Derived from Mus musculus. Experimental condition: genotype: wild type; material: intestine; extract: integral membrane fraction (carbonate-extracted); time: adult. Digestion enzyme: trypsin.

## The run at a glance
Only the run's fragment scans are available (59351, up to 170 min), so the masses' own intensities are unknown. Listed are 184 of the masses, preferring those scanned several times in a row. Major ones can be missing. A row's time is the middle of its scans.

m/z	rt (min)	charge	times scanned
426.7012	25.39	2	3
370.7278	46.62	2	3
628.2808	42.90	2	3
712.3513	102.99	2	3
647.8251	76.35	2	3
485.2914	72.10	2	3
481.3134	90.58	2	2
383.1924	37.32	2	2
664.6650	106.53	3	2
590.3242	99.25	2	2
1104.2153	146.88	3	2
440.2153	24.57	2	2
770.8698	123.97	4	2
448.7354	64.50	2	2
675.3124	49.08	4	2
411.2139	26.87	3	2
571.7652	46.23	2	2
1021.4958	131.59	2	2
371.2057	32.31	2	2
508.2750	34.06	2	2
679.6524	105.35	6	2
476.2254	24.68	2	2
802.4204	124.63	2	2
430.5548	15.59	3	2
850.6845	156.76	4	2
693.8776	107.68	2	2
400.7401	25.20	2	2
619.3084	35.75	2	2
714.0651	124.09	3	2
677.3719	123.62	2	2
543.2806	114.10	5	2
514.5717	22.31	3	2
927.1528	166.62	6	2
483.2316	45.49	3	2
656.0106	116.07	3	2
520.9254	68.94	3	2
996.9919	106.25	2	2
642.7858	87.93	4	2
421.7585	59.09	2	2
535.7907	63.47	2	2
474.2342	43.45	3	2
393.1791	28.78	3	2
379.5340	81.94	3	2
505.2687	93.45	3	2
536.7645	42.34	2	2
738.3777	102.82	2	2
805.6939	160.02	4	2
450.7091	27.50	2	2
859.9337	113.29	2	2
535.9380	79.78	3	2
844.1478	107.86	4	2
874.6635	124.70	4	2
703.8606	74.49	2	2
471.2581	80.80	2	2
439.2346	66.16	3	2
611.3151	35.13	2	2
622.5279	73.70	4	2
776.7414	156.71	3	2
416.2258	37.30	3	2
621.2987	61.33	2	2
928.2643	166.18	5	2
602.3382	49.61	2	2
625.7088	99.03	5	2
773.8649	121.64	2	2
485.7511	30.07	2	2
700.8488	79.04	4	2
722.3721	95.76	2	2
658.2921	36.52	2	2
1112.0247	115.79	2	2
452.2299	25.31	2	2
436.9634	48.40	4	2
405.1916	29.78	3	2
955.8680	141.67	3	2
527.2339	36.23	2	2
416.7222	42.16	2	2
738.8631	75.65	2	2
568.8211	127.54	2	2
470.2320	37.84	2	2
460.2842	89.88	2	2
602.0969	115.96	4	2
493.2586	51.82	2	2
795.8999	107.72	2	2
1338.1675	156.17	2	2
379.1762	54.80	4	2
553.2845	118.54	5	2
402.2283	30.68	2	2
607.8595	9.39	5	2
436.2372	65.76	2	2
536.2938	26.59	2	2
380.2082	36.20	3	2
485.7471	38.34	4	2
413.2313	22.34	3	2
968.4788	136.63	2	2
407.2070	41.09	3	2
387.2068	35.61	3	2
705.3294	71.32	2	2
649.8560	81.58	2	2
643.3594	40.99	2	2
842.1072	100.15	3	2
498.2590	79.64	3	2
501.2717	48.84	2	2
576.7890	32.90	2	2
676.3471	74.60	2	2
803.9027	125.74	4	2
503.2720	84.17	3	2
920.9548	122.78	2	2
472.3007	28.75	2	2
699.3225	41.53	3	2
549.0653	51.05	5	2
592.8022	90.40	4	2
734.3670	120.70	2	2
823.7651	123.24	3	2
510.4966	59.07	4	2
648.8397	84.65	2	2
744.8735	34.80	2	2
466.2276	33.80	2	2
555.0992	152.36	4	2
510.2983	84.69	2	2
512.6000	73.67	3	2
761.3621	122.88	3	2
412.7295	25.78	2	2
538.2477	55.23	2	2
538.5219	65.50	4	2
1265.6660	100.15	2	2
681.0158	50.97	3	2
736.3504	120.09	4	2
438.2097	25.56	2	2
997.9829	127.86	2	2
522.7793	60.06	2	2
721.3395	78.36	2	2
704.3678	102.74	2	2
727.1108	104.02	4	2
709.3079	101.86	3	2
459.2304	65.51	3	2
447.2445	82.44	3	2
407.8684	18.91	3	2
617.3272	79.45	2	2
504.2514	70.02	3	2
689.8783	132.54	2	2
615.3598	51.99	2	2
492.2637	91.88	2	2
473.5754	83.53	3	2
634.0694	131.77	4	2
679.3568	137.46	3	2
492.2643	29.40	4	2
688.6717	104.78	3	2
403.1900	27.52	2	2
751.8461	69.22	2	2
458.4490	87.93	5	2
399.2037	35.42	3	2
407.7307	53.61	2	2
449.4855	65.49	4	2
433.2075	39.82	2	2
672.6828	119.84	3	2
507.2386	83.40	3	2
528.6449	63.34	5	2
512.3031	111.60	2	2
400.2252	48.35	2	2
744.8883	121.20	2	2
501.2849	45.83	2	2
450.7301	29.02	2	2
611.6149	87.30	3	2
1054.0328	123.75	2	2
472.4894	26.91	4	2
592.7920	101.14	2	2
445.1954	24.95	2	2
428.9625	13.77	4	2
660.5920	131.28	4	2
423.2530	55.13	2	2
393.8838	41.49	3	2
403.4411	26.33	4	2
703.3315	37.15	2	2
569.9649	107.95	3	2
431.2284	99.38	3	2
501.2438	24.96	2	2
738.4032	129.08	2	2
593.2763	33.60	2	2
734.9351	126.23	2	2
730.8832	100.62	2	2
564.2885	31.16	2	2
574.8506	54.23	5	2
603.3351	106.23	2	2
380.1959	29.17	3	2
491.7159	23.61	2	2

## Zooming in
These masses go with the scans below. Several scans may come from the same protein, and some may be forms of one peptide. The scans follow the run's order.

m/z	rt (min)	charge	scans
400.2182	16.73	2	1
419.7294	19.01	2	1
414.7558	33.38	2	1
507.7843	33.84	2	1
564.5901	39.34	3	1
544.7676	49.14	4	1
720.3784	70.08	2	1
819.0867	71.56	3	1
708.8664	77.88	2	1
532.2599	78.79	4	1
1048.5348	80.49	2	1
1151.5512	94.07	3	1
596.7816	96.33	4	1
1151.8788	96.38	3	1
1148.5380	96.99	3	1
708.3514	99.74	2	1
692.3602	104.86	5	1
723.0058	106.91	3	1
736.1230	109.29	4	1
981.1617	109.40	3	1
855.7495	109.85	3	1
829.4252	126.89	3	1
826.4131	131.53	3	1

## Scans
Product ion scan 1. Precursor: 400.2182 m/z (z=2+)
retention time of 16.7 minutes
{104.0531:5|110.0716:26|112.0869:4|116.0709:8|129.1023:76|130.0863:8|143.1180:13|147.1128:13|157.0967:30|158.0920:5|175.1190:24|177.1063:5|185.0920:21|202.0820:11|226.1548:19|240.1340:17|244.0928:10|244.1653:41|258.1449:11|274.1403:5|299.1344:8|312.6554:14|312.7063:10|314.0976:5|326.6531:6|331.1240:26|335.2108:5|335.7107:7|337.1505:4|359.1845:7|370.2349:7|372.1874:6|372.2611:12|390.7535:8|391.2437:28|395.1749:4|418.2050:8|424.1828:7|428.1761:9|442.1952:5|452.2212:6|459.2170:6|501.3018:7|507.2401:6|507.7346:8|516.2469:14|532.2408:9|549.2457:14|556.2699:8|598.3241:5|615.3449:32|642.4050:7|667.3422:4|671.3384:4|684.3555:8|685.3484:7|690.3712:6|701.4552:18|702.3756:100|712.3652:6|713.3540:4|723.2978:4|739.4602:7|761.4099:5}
Proposed peptides: {"PSNEKPK": 0.99}
Marked peaks: y6+ = 702.3756, y1-H2O+ = 129.1023, y2+ = 244.1653, y5+ = 615.3449, a2+ = 157.0967, internal-SNE = 331.1240, b2+ = 185.0920, y2-H2O+ = 226.1548, y1+ = 147.1128, y3+ = 372.2611, b4+ = 428.1761, b5+ = 556.2699, y1-NH3+ = 130.0863, b3+ = 299.1344, y6-NH3+ = 685.3484, y4+ = 501.3018, internal-SNEK = 459.2170, internal-NEK = 372.1874, y5-NH3+ = 598.3241

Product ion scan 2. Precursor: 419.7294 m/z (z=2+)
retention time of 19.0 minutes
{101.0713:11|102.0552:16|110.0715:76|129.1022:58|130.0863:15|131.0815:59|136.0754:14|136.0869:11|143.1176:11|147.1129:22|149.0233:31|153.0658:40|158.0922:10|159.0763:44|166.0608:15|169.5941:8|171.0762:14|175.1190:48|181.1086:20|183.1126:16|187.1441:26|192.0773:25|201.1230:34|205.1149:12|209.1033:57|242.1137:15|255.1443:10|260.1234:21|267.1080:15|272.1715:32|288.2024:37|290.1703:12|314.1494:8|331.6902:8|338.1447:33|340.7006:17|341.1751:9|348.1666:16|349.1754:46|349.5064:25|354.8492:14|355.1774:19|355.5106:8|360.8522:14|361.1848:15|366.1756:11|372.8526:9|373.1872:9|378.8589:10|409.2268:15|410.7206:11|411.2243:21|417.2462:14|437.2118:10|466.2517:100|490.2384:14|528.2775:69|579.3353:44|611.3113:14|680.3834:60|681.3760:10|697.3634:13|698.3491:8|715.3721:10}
Proposed peptides: {"SATLGHPR": 0.99}
Marked peaks: y4+ = 466.2517, imm. H = 110.0715, y6+ = 680.3834, a2+ = 131.0815, y1+ = 175.1190, y5+ = 579.3353, b2+ = 159.0763, y2+ = 272.1715, b3+ = 260.1234, y3+ = 409.2268, b3-H2O+ = 242.1137, y5++ = 290.1703, p-H2O++ = 410.7206, y2-NH3+ = 255.1443, y1-NH3+ = 158.0922, y6-H2O++ = 331.6902

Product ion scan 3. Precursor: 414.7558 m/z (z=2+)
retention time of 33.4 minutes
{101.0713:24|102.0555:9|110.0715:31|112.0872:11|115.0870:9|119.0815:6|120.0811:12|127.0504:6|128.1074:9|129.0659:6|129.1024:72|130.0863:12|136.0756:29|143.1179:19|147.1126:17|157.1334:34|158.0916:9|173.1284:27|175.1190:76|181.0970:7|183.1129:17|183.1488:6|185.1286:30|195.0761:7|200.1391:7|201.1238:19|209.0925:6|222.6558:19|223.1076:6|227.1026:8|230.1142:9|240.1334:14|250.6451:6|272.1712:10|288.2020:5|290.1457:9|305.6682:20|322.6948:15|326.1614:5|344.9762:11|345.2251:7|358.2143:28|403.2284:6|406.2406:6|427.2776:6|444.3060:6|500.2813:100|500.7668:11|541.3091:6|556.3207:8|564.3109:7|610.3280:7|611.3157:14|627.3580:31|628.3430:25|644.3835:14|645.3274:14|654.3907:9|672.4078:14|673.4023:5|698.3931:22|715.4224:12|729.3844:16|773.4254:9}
Proposed peptides: {"LAAELRR": 0.60, "other": 0.40}
Marked peaks: y1+ = 175.1190, a2+ = 157.1334, y5-NH3+ = 627.3580, b2+ = 185.1286, y6++ = 358.2143, y6-NH3+ = 698.3931, y5++ = 322.6948, y5+ = 644.3835, y6+ = 715.4224, imm. R-NH3 = 112.0872, y1-NH3+ = 158.0916, imm. E = 102.0555, b6+ = 654.3907, y4-NH3+ = 556.3207, p-NH3++ = 406.2406, y3+ = 444.3060, y3-NH3+ = 427.2776

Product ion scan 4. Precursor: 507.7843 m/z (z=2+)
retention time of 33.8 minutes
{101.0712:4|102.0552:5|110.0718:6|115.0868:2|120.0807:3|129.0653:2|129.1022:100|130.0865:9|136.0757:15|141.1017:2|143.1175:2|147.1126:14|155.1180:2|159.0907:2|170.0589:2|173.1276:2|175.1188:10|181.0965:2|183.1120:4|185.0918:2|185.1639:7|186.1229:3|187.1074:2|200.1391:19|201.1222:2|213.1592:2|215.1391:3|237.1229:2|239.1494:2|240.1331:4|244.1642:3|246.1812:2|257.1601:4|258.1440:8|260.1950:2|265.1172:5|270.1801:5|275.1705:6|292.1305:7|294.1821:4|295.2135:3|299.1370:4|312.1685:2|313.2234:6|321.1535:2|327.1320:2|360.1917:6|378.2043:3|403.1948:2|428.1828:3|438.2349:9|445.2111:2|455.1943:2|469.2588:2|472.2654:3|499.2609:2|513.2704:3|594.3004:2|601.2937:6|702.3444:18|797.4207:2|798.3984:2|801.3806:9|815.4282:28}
Proposed peptides: {"AKITYYQK": 0.99}
Marked peaks: y1-H2O+ = 129.1022, y6+ = 815.4282, b2+ = 200.1391, y5+ = 702.3444, imm. Y = 136.0757, y1+ = 147.1126, y3+ = 438.2349, y1-NH3+ = 130.0865, y2-NH3+ = 258.1440, y4+ = 601.2937, y2+ = 275.1705, internal-ITY-H2O = 360.1917, b3+ = 313.2234, y2-H2O+ = 257.1601, b2-NH3+ = 183.1120, imm. Q = 101.0712, internal-TYY = 428.1828, y7++ = 472.2654, b3-H2O+ = 295.2135, internal-ITY = 378.2043, y6-H2O+ = 797.4207, y6-NH3+ = 798.3984, internal-YYQ = 455.1943

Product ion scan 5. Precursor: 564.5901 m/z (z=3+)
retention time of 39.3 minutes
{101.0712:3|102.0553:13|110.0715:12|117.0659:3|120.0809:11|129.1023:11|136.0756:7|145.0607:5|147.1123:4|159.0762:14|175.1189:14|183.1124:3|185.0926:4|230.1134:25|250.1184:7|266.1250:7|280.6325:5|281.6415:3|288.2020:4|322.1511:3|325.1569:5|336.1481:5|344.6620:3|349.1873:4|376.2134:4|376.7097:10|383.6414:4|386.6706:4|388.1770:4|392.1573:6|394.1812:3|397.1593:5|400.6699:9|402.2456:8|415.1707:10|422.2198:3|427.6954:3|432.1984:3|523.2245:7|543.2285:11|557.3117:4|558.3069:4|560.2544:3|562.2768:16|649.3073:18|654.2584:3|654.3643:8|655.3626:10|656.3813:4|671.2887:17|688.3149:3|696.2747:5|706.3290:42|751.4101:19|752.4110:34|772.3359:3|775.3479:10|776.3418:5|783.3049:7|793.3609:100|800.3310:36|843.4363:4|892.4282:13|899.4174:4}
Proposed peptides: {"NYHQQEVSGSC[Carbamidomethyl]NLR": 0.99}
Marked peaks: y7+ = 793.3609, y6+ = 706.3290, b6+ = 800.3310, y5+ = 649.3073, b5+ = 671.2887, y4+ = 562.2768, y1+ = 175.1189, y8+ = 892.4282, imm. E = 102.0553, imm. H = 110.0715, b4+ = 543.2285, b3+ = 415.1707, y7-H2O+ = 775.3479, b6++ = 400.6699, y3+ = 402.2456, a2+ = 250.1184, b6-NH3+ = 783.3049, imm. Y = 136.0756, internal-HQ = 266.1250, internal-HQQE = 523.2245, b6-NH3++ = 392.1573, y7-NH3+ = 776.3418, internal-SG = 145.0607, b3-H2O+ = 397.1593, b5++ = 336.1481, y5++ = 325.1569, y2+ = 288.2020, y7-H2O++ = 388.1770, imm. Q = 101.0712, a6+ = 772.3359, y4++ = 281.6415, y6-H2O++ = 344.6620, internal-SG-CO = 117.0659, b5-NH3+ = 654.2584, internal-HQQ = 394.1812, y6-H2O+ = 688.3149

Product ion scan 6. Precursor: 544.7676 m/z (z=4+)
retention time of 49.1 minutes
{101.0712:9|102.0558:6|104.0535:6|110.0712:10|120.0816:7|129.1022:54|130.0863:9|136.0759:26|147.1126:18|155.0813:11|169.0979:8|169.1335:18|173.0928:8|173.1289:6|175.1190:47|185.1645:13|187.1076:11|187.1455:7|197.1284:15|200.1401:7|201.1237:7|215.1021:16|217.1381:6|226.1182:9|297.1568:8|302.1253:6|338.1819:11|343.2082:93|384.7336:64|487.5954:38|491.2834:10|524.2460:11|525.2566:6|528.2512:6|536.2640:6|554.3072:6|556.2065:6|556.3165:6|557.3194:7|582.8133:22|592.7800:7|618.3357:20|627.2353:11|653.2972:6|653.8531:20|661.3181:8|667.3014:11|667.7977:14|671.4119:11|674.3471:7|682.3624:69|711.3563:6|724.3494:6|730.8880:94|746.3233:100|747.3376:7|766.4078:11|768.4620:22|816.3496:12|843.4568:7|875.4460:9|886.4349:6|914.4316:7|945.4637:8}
Proposed peptides: {"DGTGGDAAAPGAAGTQAELPHRR": 0.90}
Marked peaks: y14++ = 730.8880, y13++ = 682.3624, y1+ = 175.1190, y14+++ = 487.5954, y10++ = 582.8133, y11++ = 618.3357, y12++ = 653.8531, y15++ = 766.4078, b8-H2O+ = 627.2353, imm. H = 110.0712, imm. Q = 101.0712, internal-APG = 226.1182, internal-AAPG = 297.1568, y9++ = 554.3072, imm. E = 102.0558

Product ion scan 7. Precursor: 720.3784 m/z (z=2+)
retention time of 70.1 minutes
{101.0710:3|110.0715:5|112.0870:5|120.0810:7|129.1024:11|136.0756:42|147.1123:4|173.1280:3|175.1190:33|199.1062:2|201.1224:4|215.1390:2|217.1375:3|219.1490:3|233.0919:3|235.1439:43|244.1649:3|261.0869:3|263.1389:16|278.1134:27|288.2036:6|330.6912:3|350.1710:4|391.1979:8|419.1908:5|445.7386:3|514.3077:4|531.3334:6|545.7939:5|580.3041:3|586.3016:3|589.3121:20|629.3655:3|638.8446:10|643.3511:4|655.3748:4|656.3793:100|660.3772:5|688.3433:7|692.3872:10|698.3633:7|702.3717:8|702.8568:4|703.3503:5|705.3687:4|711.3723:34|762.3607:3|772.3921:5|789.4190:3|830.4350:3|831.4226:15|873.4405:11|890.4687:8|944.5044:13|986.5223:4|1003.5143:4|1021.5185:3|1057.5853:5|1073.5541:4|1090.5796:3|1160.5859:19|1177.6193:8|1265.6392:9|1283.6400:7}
Proposed peptides: {"YVSSLTEEISRR": 0.99}
Marked peaks: a2+ = 235.1439, imm. Y = 136.0756, p-H2O++ = 711.3723, y1+ = 175.1190, y10++ = 589.3121, y10-NH3+ = 1160.5859, b2+ = 263.1389, y7-NH3+ = 873.4405, y11++ = 638.8446, b11+ = 1265.6392, y10+ = 1177.6193, y7+ = 890.4687, y4+ = 531.3334, y6-NH3+ = 772.3921, imm. R-NH3 = 112.0870, y9++ = 545.7939, y5+ = 660.3772, b4-H2O+ = 419.1908, y9-NH3+ = 1073.5541, b3+ = 350.1710, y8-NH3+ = 986.5223, internal-SL = 201.1224, y4-NH3+ = 514.3077, y5-NH3+ = 643.3511, y6+ = 789.4190, y7++ = 445.7386, y9+ = 1090.5796, b7-H2O+ = 762.3607, internal-SL-CO = 173.1280, y10-H2O++ = 580.3041, internal-LT = 215.1390

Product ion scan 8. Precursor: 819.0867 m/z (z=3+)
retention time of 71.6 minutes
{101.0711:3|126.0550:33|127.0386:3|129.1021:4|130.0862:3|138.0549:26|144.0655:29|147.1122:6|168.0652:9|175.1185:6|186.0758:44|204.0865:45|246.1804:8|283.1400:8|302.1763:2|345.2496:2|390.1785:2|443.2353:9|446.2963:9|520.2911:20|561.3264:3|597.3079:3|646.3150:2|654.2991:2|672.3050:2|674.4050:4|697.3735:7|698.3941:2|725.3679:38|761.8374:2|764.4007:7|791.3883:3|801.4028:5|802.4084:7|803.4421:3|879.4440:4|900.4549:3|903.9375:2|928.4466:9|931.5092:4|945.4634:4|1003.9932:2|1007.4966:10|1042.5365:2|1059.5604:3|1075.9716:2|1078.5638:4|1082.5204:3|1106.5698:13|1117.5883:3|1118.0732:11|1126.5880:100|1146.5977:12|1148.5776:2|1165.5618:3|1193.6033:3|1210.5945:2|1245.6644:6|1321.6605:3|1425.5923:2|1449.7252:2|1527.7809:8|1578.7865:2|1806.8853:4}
Proposed peptides: {"RGAGTPGQPGQVSQQELDTVVK with O-linked sugar of composition HexNAc1 (+203.079 Da); the site is not settled": 0.90}
Marked peaks: Y0++ = 1126.5880, HexNAc oxonium = 204.0865, HexNAc-H2O oxonium = 186.0758, b8+ = 725.3679, HexNAc fragment oxonium = 144.0655, HexNAc fragment oxonium = 138.0549, b12+ = 1106.5698, y10+ = 1146.5977, b11+ = 1007.4966, b5+ = 443.2353, HexNAc-2H2O oxonium = 168.0652, y4+ = 446.2963, y14+ = 1527.7809, y2+ = 246.1804, internal-PGQ = 283.1400, y14++ = 764.4007, a8+ = 697.3735, y1+ = 147.1122, y11+ = 1245.6644, b19-H2O++ = 945.4634, b10+ = 879.4440, b18+ = 1806.8853, y1-H2O+ = 129.1021, y8+ = 931.5092, y6+ = 674.4050, b14+ = 1321.6605, y1-NH3+ = 130.0862, y7+ = 803.4421, imm. Q = 101.0711, y9+ = 1059.5604, y5+ = 561.3264, b7+ = 597.3079, b13+ = 1193.6033, b18++ = 903.9375, y9-NH3+ = 1042.5365, b15+ = 1449.7252, b20++ = 1003.9932, y3+ = 345.2496

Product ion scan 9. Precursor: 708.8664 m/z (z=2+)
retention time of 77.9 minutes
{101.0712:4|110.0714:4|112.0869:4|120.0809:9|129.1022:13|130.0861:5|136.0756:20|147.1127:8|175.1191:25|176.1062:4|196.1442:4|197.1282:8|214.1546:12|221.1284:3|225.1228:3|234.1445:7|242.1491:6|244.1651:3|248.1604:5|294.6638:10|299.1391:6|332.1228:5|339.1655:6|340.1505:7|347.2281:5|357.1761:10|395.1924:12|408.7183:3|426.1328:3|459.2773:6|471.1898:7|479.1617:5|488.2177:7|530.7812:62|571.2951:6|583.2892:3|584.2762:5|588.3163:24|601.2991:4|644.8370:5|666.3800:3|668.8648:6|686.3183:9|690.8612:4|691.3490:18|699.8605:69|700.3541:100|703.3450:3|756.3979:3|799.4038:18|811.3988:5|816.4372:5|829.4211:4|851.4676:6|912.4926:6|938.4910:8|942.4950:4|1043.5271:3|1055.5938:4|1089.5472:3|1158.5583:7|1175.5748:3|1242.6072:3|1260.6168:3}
Proposed peptides: {"QLDMILDEQRR": 0.99}
Marked peaks: p-NH3++ = 700.3541, p-H2O++ = 699.8605, y8++ = 530.7812, y1+ = 175.1191, y4+ = 588.3163, y6-NH3+ = 799.4038, a2+ = 214.1546, b3+ = 357.1761, y5-NH3+ = 686.3183, y9-NH3+ = 1158.5583, b4-NH3+ = 471.1898, b3-NH3+ = 340.1505, b4+ = 488.2177, y3+ = 459.2773, b2+ = 242.1491, y7-NH3+ = 912.4926, b3-H2O+ = 339.1655, y4-NH3+ = 571.2951, b7-H2O+ = 811.3988, y6+ = 816.4372, b5-NH3+ = 584.2762, y10++ = 644.8370, a1+ = 101.0712, b5+ = 601.2991, imm. R-NH3 = 112.0869, b7+ = 829.4211, y5+ = 703.3450, b10+ = 1242.6072, y9+ = 1175.5748, y8-NH3+ = 1043.5271, b5-H2O+ = 583.2892, b2-NH3+ = 225.1228, y6++ = 408.7183

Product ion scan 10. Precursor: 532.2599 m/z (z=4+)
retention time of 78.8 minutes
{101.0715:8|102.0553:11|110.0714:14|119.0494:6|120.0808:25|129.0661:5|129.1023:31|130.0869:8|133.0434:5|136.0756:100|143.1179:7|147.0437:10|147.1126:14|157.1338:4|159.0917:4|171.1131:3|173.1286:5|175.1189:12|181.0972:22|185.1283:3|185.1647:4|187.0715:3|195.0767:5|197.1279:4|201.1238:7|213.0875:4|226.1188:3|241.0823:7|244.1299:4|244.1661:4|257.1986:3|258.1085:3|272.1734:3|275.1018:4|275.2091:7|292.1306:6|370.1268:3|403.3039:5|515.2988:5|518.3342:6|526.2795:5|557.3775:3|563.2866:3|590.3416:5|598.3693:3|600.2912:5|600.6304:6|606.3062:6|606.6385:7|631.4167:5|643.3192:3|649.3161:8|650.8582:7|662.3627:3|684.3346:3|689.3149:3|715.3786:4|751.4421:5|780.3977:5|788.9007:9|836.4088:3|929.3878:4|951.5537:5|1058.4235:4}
Proposed peptides: {"YQEEFEHFQQELDKKK": 0.99}
Marked peaks: imm. Y = 136.0756, y1-H2O+ = 129.1023, imm. F = 120.0808, y1+ = 147.1126, imm. H = 110.0714, imm. E = 102.0553, y1-NH3+ = 130.0869, imm. Q = 101.0715, y10++ = 650.8582, y2+ = 275.2091, b2+ = 292.1306, y4+ = 518.3342, y5+ = 631.4167, y3+ = 403.3039, y12+++ = 526.2795, y12-NH3++ = 780.3977, internal-DK = 244.1299, b2-NH3+ = 275.1018, y11++ = 715.3786, internal-QE = 258.1085, y2-H2O+ = 257.1986

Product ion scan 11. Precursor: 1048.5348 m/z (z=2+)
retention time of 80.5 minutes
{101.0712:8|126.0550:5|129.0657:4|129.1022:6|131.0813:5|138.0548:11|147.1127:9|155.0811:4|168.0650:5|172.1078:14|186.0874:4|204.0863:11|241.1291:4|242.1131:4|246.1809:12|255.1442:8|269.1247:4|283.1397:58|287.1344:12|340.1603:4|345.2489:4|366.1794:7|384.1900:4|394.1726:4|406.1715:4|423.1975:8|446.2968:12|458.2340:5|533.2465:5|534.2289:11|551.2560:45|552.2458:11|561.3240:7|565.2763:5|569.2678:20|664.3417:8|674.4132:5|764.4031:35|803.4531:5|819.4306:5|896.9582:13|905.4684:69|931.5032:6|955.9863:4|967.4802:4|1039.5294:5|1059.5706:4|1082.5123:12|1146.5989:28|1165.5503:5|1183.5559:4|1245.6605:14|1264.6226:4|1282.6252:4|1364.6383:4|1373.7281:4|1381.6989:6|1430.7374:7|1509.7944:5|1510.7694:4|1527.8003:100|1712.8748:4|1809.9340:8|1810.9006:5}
Proposed peptides: {"GAGTPGQPGQVSQQELDTVVK": 0.99}
Marked peaks: y14+ = 1527.8003, y17++ = 905.4684, internal-PGQ = 283.1397, b7-H2O+ = 551.2560, y14++ = 764.4031, y10+ = 1146.5989, b7+ = 569.2678, y11+ = 1245.6605, y17-NH3++ = 896.9582, y4+ = 446.2968, y2+ = 246.1809, b4+ = 287.1344, b7-NH3+ = 552.2458, y1+ = 147.1127, y17+ = 1809.9340, b6-H2O+ = 423.1975, a2+ = 101.0712, y5+ = 561.3240, y13+ = 1430.7374, b5-H2O+ = 366.1794, y8+ = 931.5032, y1-H2O+ = 129.1022, y7+ = 803.4531, y15-H2O++ = 819.4306, internal-PGQPGQ = 565.2763, y14-H2O+ = 1509.7944, p-H2O++ = 1039.5294, y6+ = 674.4132, b13+ = 1165.5503, y14-NH3+ = 1510.7694, y16+ = 1712.8748, internal-GQPG = 340.1603, internal-PG = 155.0811, y3+ = 345.2489, b5+ = 384.1900, y9+ = 1059.5706, y18++ = 955.9863, y12+ = 1373.7281, b3+ = 186.0874, b4-H2O+ = 269.1247, b2+ = 129.0657

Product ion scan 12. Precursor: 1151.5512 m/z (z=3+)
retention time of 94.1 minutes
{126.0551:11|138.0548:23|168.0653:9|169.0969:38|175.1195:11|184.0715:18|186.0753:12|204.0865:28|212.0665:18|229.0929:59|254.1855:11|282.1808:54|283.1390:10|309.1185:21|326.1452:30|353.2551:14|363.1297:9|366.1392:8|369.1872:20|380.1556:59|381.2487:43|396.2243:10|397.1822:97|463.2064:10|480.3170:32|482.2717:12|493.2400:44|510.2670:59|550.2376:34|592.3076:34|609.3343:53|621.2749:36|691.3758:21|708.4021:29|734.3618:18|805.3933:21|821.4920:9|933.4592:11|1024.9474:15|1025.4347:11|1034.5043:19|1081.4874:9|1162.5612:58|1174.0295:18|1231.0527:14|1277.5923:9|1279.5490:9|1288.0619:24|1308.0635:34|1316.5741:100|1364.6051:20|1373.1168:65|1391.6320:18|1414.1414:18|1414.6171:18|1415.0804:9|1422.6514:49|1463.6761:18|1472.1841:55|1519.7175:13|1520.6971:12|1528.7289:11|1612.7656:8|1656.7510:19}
Proposed peptides: {"NNPAIVVIGNNGQINYDHQNDGATQALASC[Carbamidomethyl]QR": 0.99}
Marked peaks: y24++ = 1316.5741, b4+ = 397.1822, y25++ = 1373.1168, b4-NH3+ = 380.1556, b2+ = 229.0929, b5+ = 510.2670, y11+ = 1162.5612, y27++ = 1472.1841, internal-PAI = 282.1808, b6+ = 609.3343, y26++ = 1422.6514, b5-NH3+ = 493.2400, internal-PAIV = 381.2487, internal-PA = 169.0969, y5+ = 621.2749, y24-NH3++ = 1308.0635, b6-NH3+ = 592.3076, y4+ = 550.2376, internal-PAIVV = 480.3170, b3+ = 326.1452, b7+ = 708.4021, y23++ = 1288.0619, b3-NH3+ = 309.1185, y7+ = 805.3933, b7-NH3+ = 691.3758, a4+ = 369.1872, y25-NH3++ = 1364.6051, y9+ = 1034.5043, y15+ = 1656.7510, y13+ = 1391.6320, y21++ = 1174.0295, y27-NH3++ = 1463.6761, b2-NH3+ = 212.0665, y6+ = 734.3618, y26-NH3++ = 1414.1414, y18++ = 1024.9474, y22++ = 1231.0527, a5+ = 482.2717, y1+ = 175.1195, y28++ = 1528.7289, y8+ = 933.4592, internal-NPAI = 396.2243, internal-NPA = 283.1390, y3+ = 463.2064, y12+ = 1277.5923, b8+ = 821.4920, y23-NH3++ = 1279.5490, y19++ = 1081.4874, y30++ = 1612.7656

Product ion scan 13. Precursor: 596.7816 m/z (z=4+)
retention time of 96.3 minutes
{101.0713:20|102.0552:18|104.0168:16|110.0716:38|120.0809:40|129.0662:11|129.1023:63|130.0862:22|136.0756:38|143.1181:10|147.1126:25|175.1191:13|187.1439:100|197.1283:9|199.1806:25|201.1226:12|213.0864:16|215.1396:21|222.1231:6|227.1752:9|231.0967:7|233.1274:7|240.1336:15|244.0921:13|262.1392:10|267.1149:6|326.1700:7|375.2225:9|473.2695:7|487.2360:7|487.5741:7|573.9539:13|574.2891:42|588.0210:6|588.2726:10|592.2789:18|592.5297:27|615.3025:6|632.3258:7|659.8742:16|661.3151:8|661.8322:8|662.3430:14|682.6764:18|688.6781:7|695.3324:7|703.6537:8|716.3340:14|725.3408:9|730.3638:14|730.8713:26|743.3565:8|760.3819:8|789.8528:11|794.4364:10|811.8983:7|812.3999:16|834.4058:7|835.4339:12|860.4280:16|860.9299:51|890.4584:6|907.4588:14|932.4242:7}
Proposed peptides: {"EKEKYQEEFEHFQQELDK": 0.90}
Marked peaks: y1-H2O+ = 129.1023, imm. F = 120.0809, imm. Y = 136.0756, imm. H = 110.0716, p-NH3++++ = 592.5297, y1+ = 147.1126, y1-NH3+ = 130.0862, imm. Q = 101.0713, p-H2O++++ = 592.2789, a1+ = 102.0552, b2-H2O+ = 240.1336, y7+ = 907.4588, y11-H2O++ = 716.3340, y12++ = 789.8528, y2+ = 262.1392, y11++ = 725.3408, y3+ = 375.2225, y6-NH3+ = 743.3565, b5-NH3+ = 661.3151, y6+ = 760.3819, y5+ = 632.3258, b14-NH3++ = 932.4242, y4-NH3+ = 487.2360, y5-NH3+ = 615.3025

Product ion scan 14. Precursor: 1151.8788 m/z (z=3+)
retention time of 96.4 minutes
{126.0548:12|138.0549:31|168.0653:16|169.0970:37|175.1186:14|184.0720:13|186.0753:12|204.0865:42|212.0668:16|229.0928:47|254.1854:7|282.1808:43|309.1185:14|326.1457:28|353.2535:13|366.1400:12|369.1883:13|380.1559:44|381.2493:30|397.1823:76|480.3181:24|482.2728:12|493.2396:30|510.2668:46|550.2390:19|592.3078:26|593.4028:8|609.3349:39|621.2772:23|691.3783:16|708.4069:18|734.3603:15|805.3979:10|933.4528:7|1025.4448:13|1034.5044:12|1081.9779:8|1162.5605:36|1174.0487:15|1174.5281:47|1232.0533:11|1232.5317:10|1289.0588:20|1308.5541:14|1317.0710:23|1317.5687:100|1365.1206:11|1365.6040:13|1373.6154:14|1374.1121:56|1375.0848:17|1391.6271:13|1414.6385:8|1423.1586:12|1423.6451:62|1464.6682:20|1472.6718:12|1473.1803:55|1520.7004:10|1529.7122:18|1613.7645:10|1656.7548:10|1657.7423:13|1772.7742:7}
Compared with scan 12, this peptide measures about 0.98 Da heavier. The peaks in common include that scan's y4+, y5+, y6+, y7+, y8+, y9+, y11+ and y13+. Moved by the same mass, divided by the ion's charge: scan 12's y15+ to 1657.7423, y18++ to 1025.4448, y19++ to 1081.9779, y21++ to 1174.5281, y24++ to 1317.0710.
Proposed peptides: {"NNPAIVVIGNNGQINYDHQ[Deamidated]NDGATQALASC[Carbamidomethyl]QR": 0.55, "NNPAIVVIGNNGQIN[Deamidated]YDHQNDGATQALASC[Carbamidomethyl]QR": 0.35}
Positional isomers that this scan does not fully resolve.
Marked peaks, assuming the first: b4+ = 397.1823, b2+ = 229.0928, y21++ = 1174.5281, b5+ = 510.2668, b4-NH3+ = 380.1559, internal-PAI = 282.1808, b6+ = 609.3349, internal-PA = 169.0970, y11+ = 1162.5605, b5-NH3+ = 493.2396, internal-PAIV = 381.2493, b3+ = 326.1457, b6-NH3+ = 592.3078, internal-PAIVV = 480.3181, y24++ = 1317.0710, y5+ = 621.2772, y4+ = 550.2390, b7+ = 708.4069, b2-NH3+ = 212.0668, b7-NH3+ = 691.3783, y6+ = 734.3603, y24-NH3++ = 1308.5541, b3-NH3+ = 309.1185, y25++ = 1373.6154, y1+ = 175.1186, a4+ = 369.1883, y18++ = 1025.4448, y13+ = 1391.6271, y15+ = 1657.7423, a5+ = 482.2728, y9+ = 1034.5044, y26++ = 1423.1586, y27++ = 1472.6718, y7+ = 805.3979, y19++ = 1081.9779, internal-PAIVVI = 593.4028, y26-NH3++ = 1414.6385, y16+ = 1772.7742, y8+ = 933.4528

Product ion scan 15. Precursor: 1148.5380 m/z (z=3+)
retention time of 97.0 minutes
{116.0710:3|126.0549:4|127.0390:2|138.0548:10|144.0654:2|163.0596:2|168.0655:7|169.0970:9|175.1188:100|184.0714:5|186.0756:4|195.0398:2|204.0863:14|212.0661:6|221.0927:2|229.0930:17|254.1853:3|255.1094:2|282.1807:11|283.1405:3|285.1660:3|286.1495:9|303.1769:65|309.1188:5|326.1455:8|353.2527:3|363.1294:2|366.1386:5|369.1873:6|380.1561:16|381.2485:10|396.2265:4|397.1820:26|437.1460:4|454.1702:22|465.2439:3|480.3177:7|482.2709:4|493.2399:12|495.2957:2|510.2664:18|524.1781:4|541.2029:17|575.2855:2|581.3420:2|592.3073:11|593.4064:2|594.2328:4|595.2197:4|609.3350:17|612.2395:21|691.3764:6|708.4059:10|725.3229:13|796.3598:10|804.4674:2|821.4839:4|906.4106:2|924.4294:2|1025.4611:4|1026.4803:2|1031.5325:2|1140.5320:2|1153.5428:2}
Relative to scan 12, this peptide measures about 9.04 Da lighter. The peaks in common include that scan's b2+, b3+, b4+, b5+, b6+, b7+, b8+ and y1+. Shifted by that mass: that scan's y3+ to 454.1702, y4+ to 541.2029, y5+ to 612.2395, y6+ to 725.3229, y7+ to 796.3598.
Proposed peptides: {"NNPAIVVIGNNGQINYDHQNDGATQALASC[Trioxidation]QR": 0.90}
Marked peaks: y1+ = 175.1188, y2+ = 303.1769, b4+ = 397.1820, y3+ = 454.1702, y5+ = 612.2395, b5+ = 510.2664, b6+ = 609.3350, b2+ = 229.0930, y4+ = 541.2029, b4-NH3+ = 380.1561, y6+ = 725.3229, b5-NH3+ = 493.2399, internal-PAI = 282.1807, b6-NH3+ = 592.3073, b7+ = 708.4059, y7+ = 796.3598, internal-PAIV = 381.2485, internal-PA = 169.0970, y2-NH3+ = 286.1495, b3+ = 326.1455, internal-PAIVV = 480.3177, b7-NH3+ = 691.3764, a4+ = 369.1873, b2-NH3+ = 212.0661, b3-NH3+ = 309.1188, y3-NH3+ = 437.1460, a5+ = 482.2709, y4-NH3+ = 524.1781, y9+ = 1025.4611, internal-NPAI = 396.2265, y5-H2O+ = 594.2328, b8+ = 821.4839, y2-H2O+ = 285.1660, internal-NPA = 283.1405, b8-NH3+ = 804.4674, y8-H2O+ = 906.4106, a6+ = 581.3420

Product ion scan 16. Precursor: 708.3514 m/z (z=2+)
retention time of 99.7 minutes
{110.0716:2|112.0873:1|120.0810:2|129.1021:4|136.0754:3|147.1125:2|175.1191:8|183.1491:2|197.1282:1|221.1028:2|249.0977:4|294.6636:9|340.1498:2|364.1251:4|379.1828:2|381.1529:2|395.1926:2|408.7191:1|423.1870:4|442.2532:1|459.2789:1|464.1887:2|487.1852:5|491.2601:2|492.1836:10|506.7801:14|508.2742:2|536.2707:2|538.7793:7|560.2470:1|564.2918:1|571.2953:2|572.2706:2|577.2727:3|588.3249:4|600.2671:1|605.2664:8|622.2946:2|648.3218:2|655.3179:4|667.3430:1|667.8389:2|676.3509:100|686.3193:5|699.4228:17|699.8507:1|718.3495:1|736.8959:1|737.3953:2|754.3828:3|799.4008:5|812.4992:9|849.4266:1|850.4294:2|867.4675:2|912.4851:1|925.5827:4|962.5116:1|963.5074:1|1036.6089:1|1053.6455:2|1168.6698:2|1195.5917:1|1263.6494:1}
Relative to scan 9, this peptide measures about 1.03 Da lighter. Recurring here: scan 9's y1+, y3+, y4+ and y6++. Moved by the same mass: scan 9's b4+ to 487.1852, b5+ to 600.2671.
Proposed peptides: {"[Gln->pyro-Glu]-QLDM[Oxidation]ILDEQRR": 0.99}
Marked peaks: p-CH4SO++ = 676.3509, y8-CH4SO++ = 506.7801, y1+ = 175.1191, y8++ = 538.7793, y6-NH3+ = 799.4008, b4+ = 487.1852, y5-NH3+ = 686.3193, y4+ = 588.3249, b4-CH4SO+ = 423.1870, a5+ = 572.2706, y4-NH3+ = 571.2953, b5-CH4SO+ = 536.2707, b3+ = 340.1498, y7-NH3+ = 912.4851, a2+ = 197.1282, y3+ = 459.2789, imm. R-NH3 = 112.0873, y6++ = 408.7191, b5+ = 600.2671, y3-NH3+ = 442.2532

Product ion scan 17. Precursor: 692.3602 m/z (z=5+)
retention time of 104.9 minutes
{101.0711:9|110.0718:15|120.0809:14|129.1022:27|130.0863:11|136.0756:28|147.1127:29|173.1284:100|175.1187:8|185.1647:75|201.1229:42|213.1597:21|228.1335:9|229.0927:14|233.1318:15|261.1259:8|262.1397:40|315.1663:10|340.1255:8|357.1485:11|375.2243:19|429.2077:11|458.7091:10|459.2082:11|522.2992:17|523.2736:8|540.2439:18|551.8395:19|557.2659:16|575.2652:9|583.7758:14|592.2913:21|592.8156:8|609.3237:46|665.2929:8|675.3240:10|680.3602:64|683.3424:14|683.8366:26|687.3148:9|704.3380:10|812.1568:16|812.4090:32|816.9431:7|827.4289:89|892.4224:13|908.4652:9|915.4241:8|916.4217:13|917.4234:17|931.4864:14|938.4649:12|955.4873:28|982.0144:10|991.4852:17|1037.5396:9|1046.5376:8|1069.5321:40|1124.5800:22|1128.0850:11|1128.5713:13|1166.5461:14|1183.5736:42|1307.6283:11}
Proposed peptides: {"LVSGIQHPGSAGVYETTQHFMDIKEHLHVVK": 0.90}
Marked peaks: y3++ = 173.1284, a2+ = 185.1647, y1+ = 147.1127, imm. Y = 136.0756, y1-H2O+ = 129.1022, b2+ = 213.1597, y9++ = 551.8395, imm. H = 110.0718, imm. F = 120.0809, y15++ = 931.4864, y1-NH3+ = 130.0863, y16++ = 982.0144, y17-H2O++ = 1037.5396, internal-AGV = 228.1335, imm. Q = 101.0711, y24+++ = 908.4652, y17++ = 1046.5376, y13++ = 816.9431
Probably mixed in: SLNNQFASFIDK (2+, m/z 692.35): b2+ = 201.1229, y2+ = 262.1397, b3+ = 315.1663, y3+ = 375.2243, b4+ = 429.2077, b5+ = 557.2659, y5+ = 609.3237, y6+ = 680.3602, b6+ = 704.3380, y7+ = 827.4289, y8+ = 955.4873, y9+ = 1069.5321, y10+ = 1183.5736

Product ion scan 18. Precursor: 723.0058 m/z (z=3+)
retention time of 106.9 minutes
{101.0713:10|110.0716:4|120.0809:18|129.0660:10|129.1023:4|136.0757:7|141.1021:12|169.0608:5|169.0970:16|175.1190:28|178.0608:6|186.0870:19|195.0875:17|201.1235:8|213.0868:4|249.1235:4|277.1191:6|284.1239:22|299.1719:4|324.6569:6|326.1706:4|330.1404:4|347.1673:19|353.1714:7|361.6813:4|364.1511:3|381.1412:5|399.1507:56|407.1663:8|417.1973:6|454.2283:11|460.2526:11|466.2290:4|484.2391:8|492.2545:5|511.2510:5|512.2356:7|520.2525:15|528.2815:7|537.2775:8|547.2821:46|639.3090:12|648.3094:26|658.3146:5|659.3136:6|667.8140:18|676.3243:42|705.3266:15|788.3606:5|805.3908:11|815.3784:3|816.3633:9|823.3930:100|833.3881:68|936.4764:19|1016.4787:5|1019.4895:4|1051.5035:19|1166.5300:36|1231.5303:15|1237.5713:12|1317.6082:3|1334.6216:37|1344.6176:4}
Proposed peptides: {"GHPDLQGQPADDIFESIGDR": 0.99}
Marked peaks: y7+ = 823.3930, b8+ = 833.3881, internal-PADD = 399.1507, y5+ = 547.2821, y6+ = 676.3243, y12+ = 1334.6216, y10+ = 1166.5300, y1+ = 175.1190, b6+ = 648.3094, internal-PAD = 284.1239, y8+ = 936.4764, internal-QG = 186.0870, y9+ = 1051.5035, y3+ = 347.1673, y12++ = 667.8140, imm. F = 120.0809, b2+ = 195.0875, internal-PA = 169.0970, b5+ = 520.2525, b12+ = 1231.5303, b7+ = 705.3266, internal-PDLQGQ = 639.3090, y11+ = 1237.5713, internal-PA-CO = 141.1021, a8+ = 805.3908, internal-PDLQ = 454.2283, y4+ = 460.2526, imm. Q = 101.0713, b8-NH3+ = 816.3633, internal-SI = 201.1235, b4+ = 407.1663, internal-PADDI = 512.2356, b7++ = 353.1714, internal-FE = 277.1191, b8++ = 417.1973, b6++ = 324.6569, a5+ = 492.2545, y6-H2O+ = 658.3146, internal-PDLQG = 511.2510, internal-PDL = 326.1706, imm. H = 110.0716, internal-FE-CO = 249.1235, internal-PD = 213.0868, b13+ = 1344.6176, y3-NH3+ = 330.1404, internal-LQG = 299.1719, internal-FES = 364.1511, b8-H2O+ = 815.3784

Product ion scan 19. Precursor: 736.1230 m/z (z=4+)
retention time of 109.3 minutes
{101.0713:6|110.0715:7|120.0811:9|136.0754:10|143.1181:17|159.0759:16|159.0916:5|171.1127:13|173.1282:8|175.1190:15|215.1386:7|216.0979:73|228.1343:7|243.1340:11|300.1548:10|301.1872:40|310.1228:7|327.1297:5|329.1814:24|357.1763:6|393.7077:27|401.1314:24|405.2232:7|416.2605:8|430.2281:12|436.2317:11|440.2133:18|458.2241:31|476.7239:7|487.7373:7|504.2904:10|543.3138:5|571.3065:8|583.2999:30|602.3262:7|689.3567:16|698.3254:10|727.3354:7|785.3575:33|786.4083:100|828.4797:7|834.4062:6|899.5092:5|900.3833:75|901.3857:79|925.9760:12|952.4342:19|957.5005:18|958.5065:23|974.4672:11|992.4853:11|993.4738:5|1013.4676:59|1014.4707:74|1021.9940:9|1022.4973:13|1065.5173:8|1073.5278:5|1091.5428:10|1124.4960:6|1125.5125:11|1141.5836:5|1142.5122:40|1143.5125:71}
Proposed peptides: {"GPHLVQSDGTVPFWAHAGNAIPSADQIR": 0.90}
Marked peaks: y7+ = 786.4083, b20-NH3++ = 1013.4676, y7++ = 393.7077, y6+ = 689.3567, y1+ = 175.1190, b20++ iso1 = 1022.4973, y17++ = 925.9760, b10+ = 992.4853, b10-H2O+ = 974.4672, b5+ = 504.2904, b11+ = 1091.5428, imm. F = 120.0811, b20++ = 1021.9940, y11++ = 571.3065, y3+ = 416.2605, imm. H = 110.0715, b4+ = 405.2232, y5+ = 602.3262, b10-H2O++ = 487.7373, internal-DQI = 357.1763, b8+ = 834.4062, imm. Q = 101.0713, y8+ = 899.5092, b11-H2O+ = 1073.5278, y11+ = 1141.5836, imm. W = 159.0916
Probably mixed in: TGGLEIDSDFGGFR (2+, m/z 735.85): b2+ = 159.0759, b3+ = 216.0979, b4+ = 329.1814, y4+ = 436.2317, b5+ = 458.2241, y5+ = 583.2999, y6+ = 698.3254, y7+ = 785.3575, y8+ = 900.3833, y10+ = 1142.5122

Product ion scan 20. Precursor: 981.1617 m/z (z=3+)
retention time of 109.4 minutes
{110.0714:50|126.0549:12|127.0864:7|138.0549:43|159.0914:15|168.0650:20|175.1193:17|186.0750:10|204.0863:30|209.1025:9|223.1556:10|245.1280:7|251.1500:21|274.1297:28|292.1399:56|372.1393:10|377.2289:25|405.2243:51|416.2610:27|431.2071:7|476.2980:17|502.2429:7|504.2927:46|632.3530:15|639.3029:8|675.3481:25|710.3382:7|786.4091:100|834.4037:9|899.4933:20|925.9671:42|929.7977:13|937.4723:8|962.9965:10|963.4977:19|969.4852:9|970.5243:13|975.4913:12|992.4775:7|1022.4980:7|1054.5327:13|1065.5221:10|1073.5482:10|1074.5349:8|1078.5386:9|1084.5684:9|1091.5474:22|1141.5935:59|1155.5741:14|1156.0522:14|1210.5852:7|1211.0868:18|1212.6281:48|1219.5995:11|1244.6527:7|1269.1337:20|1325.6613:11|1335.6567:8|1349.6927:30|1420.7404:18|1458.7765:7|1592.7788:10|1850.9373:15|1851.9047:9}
Same neutral mass as scan 19, in a different charge state and at about the same time. Shared peaks include scan 19's b10+, b11+, y1+, y3+, y7+, y8+, y11+ and y17++.
Proposed peptides: {"GPHLVQSDGTVPFWAHAGNAIPSADQIR": 0.99}
Marked peaks: y7+ = 786.4091, y11+ = 1141.5935, b3+ = 292.1399, b4+ = 405.2243, imm. H = 110.0714, y12+ = 1212.6281, b5+ = 504.2927, y17++ = 925.9671, y13+ = 1349.6927, b3-H2O+ = 274.1297, y3+ = 416.2610, a4+ = 377.2289, y13++ = 675.3481, b11+ = 1091.5474, internal-HL = 251.1500, y8+ = 899.4933, y24++ = 1269.1337, y14+ = 1420.7404, y23-NH3++ = 1211.0868, y1+ = 175.1193, a5+ = 476.2980, y17+ = 1850.9373, b6+ = 632.3530, imm. W = 159.0914, y22++ = 1155.5741, y9+ = 970.5243, y26+++ = 929.7977, y20++ = 1054.5327, y18++ = 975.4913, y25++ = 1325.6613, y23++ = 1219.5995, internal-HL-CO = 223.1556, b11-H2O+ = 1073.5482, b15+ = 1592.7788, y10+ = 1084.5684, internal-AH = 209.1025, b21++ = 1078.5386, b8+ = 834.4037, b11-NH3+ = 1074.5349, internal-PFWAH = 639.3029, b13+ = 1335.6567, internal-PFWAHA = 710.3382, a2+ = 127.0864, y23-H2O++ = 1210.5852, b10+ = 992.4775, internal-PFWA = 502.2429, internal-PF = 245.1280, internal-PFW = 431.2071

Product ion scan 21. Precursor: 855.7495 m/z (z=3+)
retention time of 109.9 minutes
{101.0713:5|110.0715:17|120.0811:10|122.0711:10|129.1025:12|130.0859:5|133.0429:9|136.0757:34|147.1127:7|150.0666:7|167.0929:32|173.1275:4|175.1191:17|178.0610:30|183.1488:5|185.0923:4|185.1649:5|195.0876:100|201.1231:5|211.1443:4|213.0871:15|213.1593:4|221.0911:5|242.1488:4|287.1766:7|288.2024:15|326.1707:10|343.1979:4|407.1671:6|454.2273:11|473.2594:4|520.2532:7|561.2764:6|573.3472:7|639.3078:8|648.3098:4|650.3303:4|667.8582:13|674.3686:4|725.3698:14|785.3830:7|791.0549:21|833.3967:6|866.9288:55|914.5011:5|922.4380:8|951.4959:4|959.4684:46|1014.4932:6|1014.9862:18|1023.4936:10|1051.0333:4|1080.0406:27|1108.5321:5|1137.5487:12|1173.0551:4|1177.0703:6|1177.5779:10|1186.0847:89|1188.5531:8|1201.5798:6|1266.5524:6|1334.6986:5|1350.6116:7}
Against scan 18, this peptide measures about 398.23 Da heavier. The peaks in common include that scan's b2+, b4+, b5+, b6+, b8+ and y1+. Moved by the same mass, divided by the ion's charge: that scan's y8+ to 1334.6986 (y11+ here), y12++ to 866.9288 (y15++ here).
Proposed peptides: {"GHPDLQGQPADDIFESIGDRELR": 0.99}
Marked peaks: b2+ = 195.0876, y21++ = 1186.0847, y15++ = 866.9288, y17++ = 959.4684, a2+ = 167.0929, y19++ = 1080.0406, y21+++ = 791.0549, y18-NH3++ = 1014.9862, y1+ = 175.1191, imm. H = 110.0715, y2+ = 288.2024, internal-PD = 213.0871, y12++ = 725.3698, y11++ = 667.8582, y20++ = 1137.5487, internal-PDLQ = 454.2273, imm. F = 120.0811, internal-PDL = 326.1707, y18++ = 1023.4936, y21-H2O++ iso1 = 1177.5779, internal-PDLQGQ = 639.3078, y16-NH3++ = 922.4380, y4+ = 573.3472, b5+ = 520.2532, y4++ = 287.1766, y21-H2O++ = 1177.0703, b4+ = 407.1671, y18-H2O++ = 1014.4932, b8+ = 833.3967, imm. Q = 101.0713, internal-SI = 201.1231, y11+ = 1334.6986, y8++ = 473.2594, internal-PD-CO = 185.0923, b6+ = 648.3098, internal-SI-CO = 173.1275, internal-LQ = 242.1488

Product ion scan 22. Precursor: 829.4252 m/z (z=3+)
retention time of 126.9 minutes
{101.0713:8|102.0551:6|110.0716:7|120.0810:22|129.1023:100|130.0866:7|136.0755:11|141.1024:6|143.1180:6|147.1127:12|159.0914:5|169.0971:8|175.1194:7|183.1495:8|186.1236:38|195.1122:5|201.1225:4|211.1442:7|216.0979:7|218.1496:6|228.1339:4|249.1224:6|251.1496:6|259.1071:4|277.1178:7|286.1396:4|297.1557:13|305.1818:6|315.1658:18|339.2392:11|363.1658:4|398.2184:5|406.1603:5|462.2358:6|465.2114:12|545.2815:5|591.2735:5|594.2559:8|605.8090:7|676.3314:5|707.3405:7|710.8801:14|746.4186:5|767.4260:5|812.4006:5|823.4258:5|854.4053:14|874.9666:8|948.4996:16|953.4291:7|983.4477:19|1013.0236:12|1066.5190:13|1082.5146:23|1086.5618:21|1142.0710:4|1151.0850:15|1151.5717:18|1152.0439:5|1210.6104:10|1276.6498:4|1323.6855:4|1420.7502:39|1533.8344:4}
Proposed peptides: {"GKEFEFSQLPLKVEFLEC[Carbamidomethyl]SAK": 0.99}
Marked peaks: y1-H2O+ = 129.1023, y12+ = 1420.7502, b2+ = 186.1236, y9+ = 1082.5146, imm. F = 120.0810, y18++ = 1086.5618, y8+ = 983.4477, b3+ = 315.1658, y16++ = 948.4996, y19++ = 1151.0850, y12++ = 710.8801, y7+ = 854.4053, b3-H2O+ = 297.1557, b9+ = 1066.5190, y4+ = 465.2114, y17++ = 1013.0236, y1+ = 147.1127, internal-PLK = 339.2392, y10+ = 1210.6104, y5+ = 594.2559, y15++ = 874.9666, b2-NH3+ = 169.0971, internal-LP-CO = 183.1495, imm. Q = 101.0713, y10++ = 605.8090, internal-EF = 277.1178, internal-SQ = 216.0979, y1-NH3+ = 130.0866, y6+ = 707.3405, b8+ = 953.4291, internal-LP = 211.1442, y3+ = 305.1818, internal-EF-CO = 249.1224, imm. E = 102.0551, b4+ = 462.2358, y2+ = 218.1496, internal-EFE = 406.1603, y13++ = 767.4260, p-H2O+++ = 823.4258, b5+ = 591.2735, y13+ = 1533.8344, y19-H2O++ = 1142.0710, internal-FSQ = 363.1658, b11+ = 1276.6498, y11+ = 1323.6855, internal-EF-H2O = 259.1071, y2-NH3+ = 201.1225

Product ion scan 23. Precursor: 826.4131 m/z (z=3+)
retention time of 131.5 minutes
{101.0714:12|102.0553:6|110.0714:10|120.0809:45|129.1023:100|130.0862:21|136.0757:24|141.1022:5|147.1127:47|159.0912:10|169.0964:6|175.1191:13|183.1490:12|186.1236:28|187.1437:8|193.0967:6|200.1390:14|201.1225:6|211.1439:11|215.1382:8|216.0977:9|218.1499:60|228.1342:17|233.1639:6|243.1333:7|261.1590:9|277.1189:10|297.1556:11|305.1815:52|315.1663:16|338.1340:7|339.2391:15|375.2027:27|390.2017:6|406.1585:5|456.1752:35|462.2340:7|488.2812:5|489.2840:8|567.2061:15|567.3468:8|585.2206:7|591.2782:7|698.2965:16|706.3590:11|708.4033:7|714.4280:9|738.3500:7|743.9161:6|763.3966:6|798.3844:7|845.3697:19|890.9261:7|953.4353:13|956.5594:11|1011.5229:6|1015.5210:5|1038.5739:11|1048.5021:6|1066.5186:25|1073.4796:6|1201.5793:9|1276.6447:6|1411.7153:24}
Compared with scan 22, this peptide measures about 9.04 Da lighter. Recurring here: that scan's b4+, b5+, b8+, b9+, b11+, y1+, y2+ and y3+. Shifted by that mass: scan 22's y4+ to 456.1752, y5+ to 585.2206, y6+ to 698.2965, y7+ to 845.3697, y9+ to 1073.4796.
Proposed peptides: {"GKEFEFSQLPLKVEFLEC[Trioxidation]SAK": 0.90}
Marked peaks: y1-H2O+ = 129.1023, y2+ = 218.1499, y3+ = 305.1815, y1+ = 147.1127, imm. F = 120.0809, y4+ = 456.1752, b2+ = 186.1236, b9+ = 1066.5186, y12+ = 1411.7153, y1-NH3+ = 130.0862, y7+ = 845.3697, b3+ = 315.1663, y6+ = 698.2965, internal-PLK = 339.2391, y5-H2O+ = 567.2061, y2-H2O+ = 200.1390, b8+ = 953.4353, imm. Q = 101.0714, internal-LP-CO = 183.1490, b3-H2O+ = 297.1556, y12++ = 706.3590, internal-LP = 211.1439, internal-EF = 277.1189, y10+ = 1201.5793, internal-SQ = 216.0977, internal-FL = 261.1590, internal-PLKVE = 567.3468, internal-LE-CO = 215.1382, b6+ = 738.3500, y5+ = 585.2206, internal-LE = 243.1333, b5+ = 591.2782, b4+ = 462.2340, y2-NH3+ = 201.1225, b11+ = 1276.6447, internal-FL-CO = 233.1639, b17++ = 1011.5229, b2-NH3+ = 169.0964, imm. E = 102.0553, internal-EFL = 390.2017, b9-H2O+ = 1048.5021, y9+ = 1073.4796, internal-EFE = 406.1585

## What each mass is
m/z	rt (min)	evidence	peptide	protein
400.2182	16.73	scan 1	PSNEKPK	Lman1
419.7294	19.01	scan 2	SATLGHPR	Ccl25
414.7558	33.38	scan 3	LAAELRR (uncertain)	-
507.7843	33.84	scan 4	AKITYYQK	Lman1
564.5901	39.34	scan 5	NYHQQEVSGSC[Carbamidomethyl]NLR	Ccl25
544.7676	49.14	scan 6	DGTGGDAAAPGAAGTQAELPHRR	Lman1
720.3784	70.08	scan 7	YVSSLTEEISRR	Lman1
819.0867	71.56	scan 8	RGAGTPGQPGQVSQQELDTVVK with O-linked sugar of composition HexNAc1 (+203.079 Da) (unlocalised)	Lman1
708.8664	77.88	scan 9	QLDMILDEQRR	Lman1
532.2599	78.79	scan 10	YQEEFEHFQQELDKKK	Lman1
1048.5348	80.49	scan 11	GAGTPGQPGQVSQQELDTVVK	Lman1
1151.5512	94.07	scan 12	NNPAIVVIGNNGQINYDHQNDGATQALASC[Carbamidomethyl]QR	Lman1
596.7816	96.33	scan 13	EKEKYQEEFEHFQQELDK	Lman1
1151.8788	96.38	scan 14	NNPAIVVIGNNGQINYDHQ[Deamidated]NDGATQALASC[Carbamidomethyl]QR (site uncertain)	Lman1
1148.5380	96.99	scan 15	NNPAIVVIGNNGQINYDHQNDGATQALASC[Trioxidation]QR	Lman1
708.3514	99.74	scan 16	[Gln->pyro-Glu]-QLDM[Oxidation]ILDEQRR	Lman1
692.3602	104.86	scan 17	LVSGIQHPGSAGVYETTQHFMDIKEHLHVVK	Lman1
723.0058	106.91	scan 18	GHPDLQGQPADDIFESIGDR	Lman1
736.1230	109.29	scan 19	GPHLVQSDGTVPFWAHAGNAIPSADQIR	Lman1
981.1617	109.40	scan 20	GPHLVQSDGTVPFWAHAGNAIPSADQIR	Lman1
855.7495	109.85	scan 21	GHPDLQGQPADDIFESIGDRELR	Lman1
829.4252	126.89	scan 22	GKEFEFSQLPLKVEFLEC[Carbamidomethyl]SAK	Srprb
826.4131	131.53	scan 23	GKEFEFSQLPLKVEFLEC[Trioxidation]SAK	Srprb

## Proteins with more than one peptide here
- Scans 1, 4, 6, 7, 8, 9, 10, 11, 12, 13, 14, 15, 16, 17, 18, 19, 20 and 21: 14 peptides of Protein ERGIC-53 (Lman1, Q9D0F3). These scans cover residues 31-53, 62-89, 169-200, 211-218, 293-312, 318-340, 359-402, 424-454 and 466-472 of its 517 residues.
- Scans 2 and 5: 2 peptides of C-C motif chemokine 25 (Ccl25, O35903). These scans cover residues 48-61 and 127-134 of its 144 residues.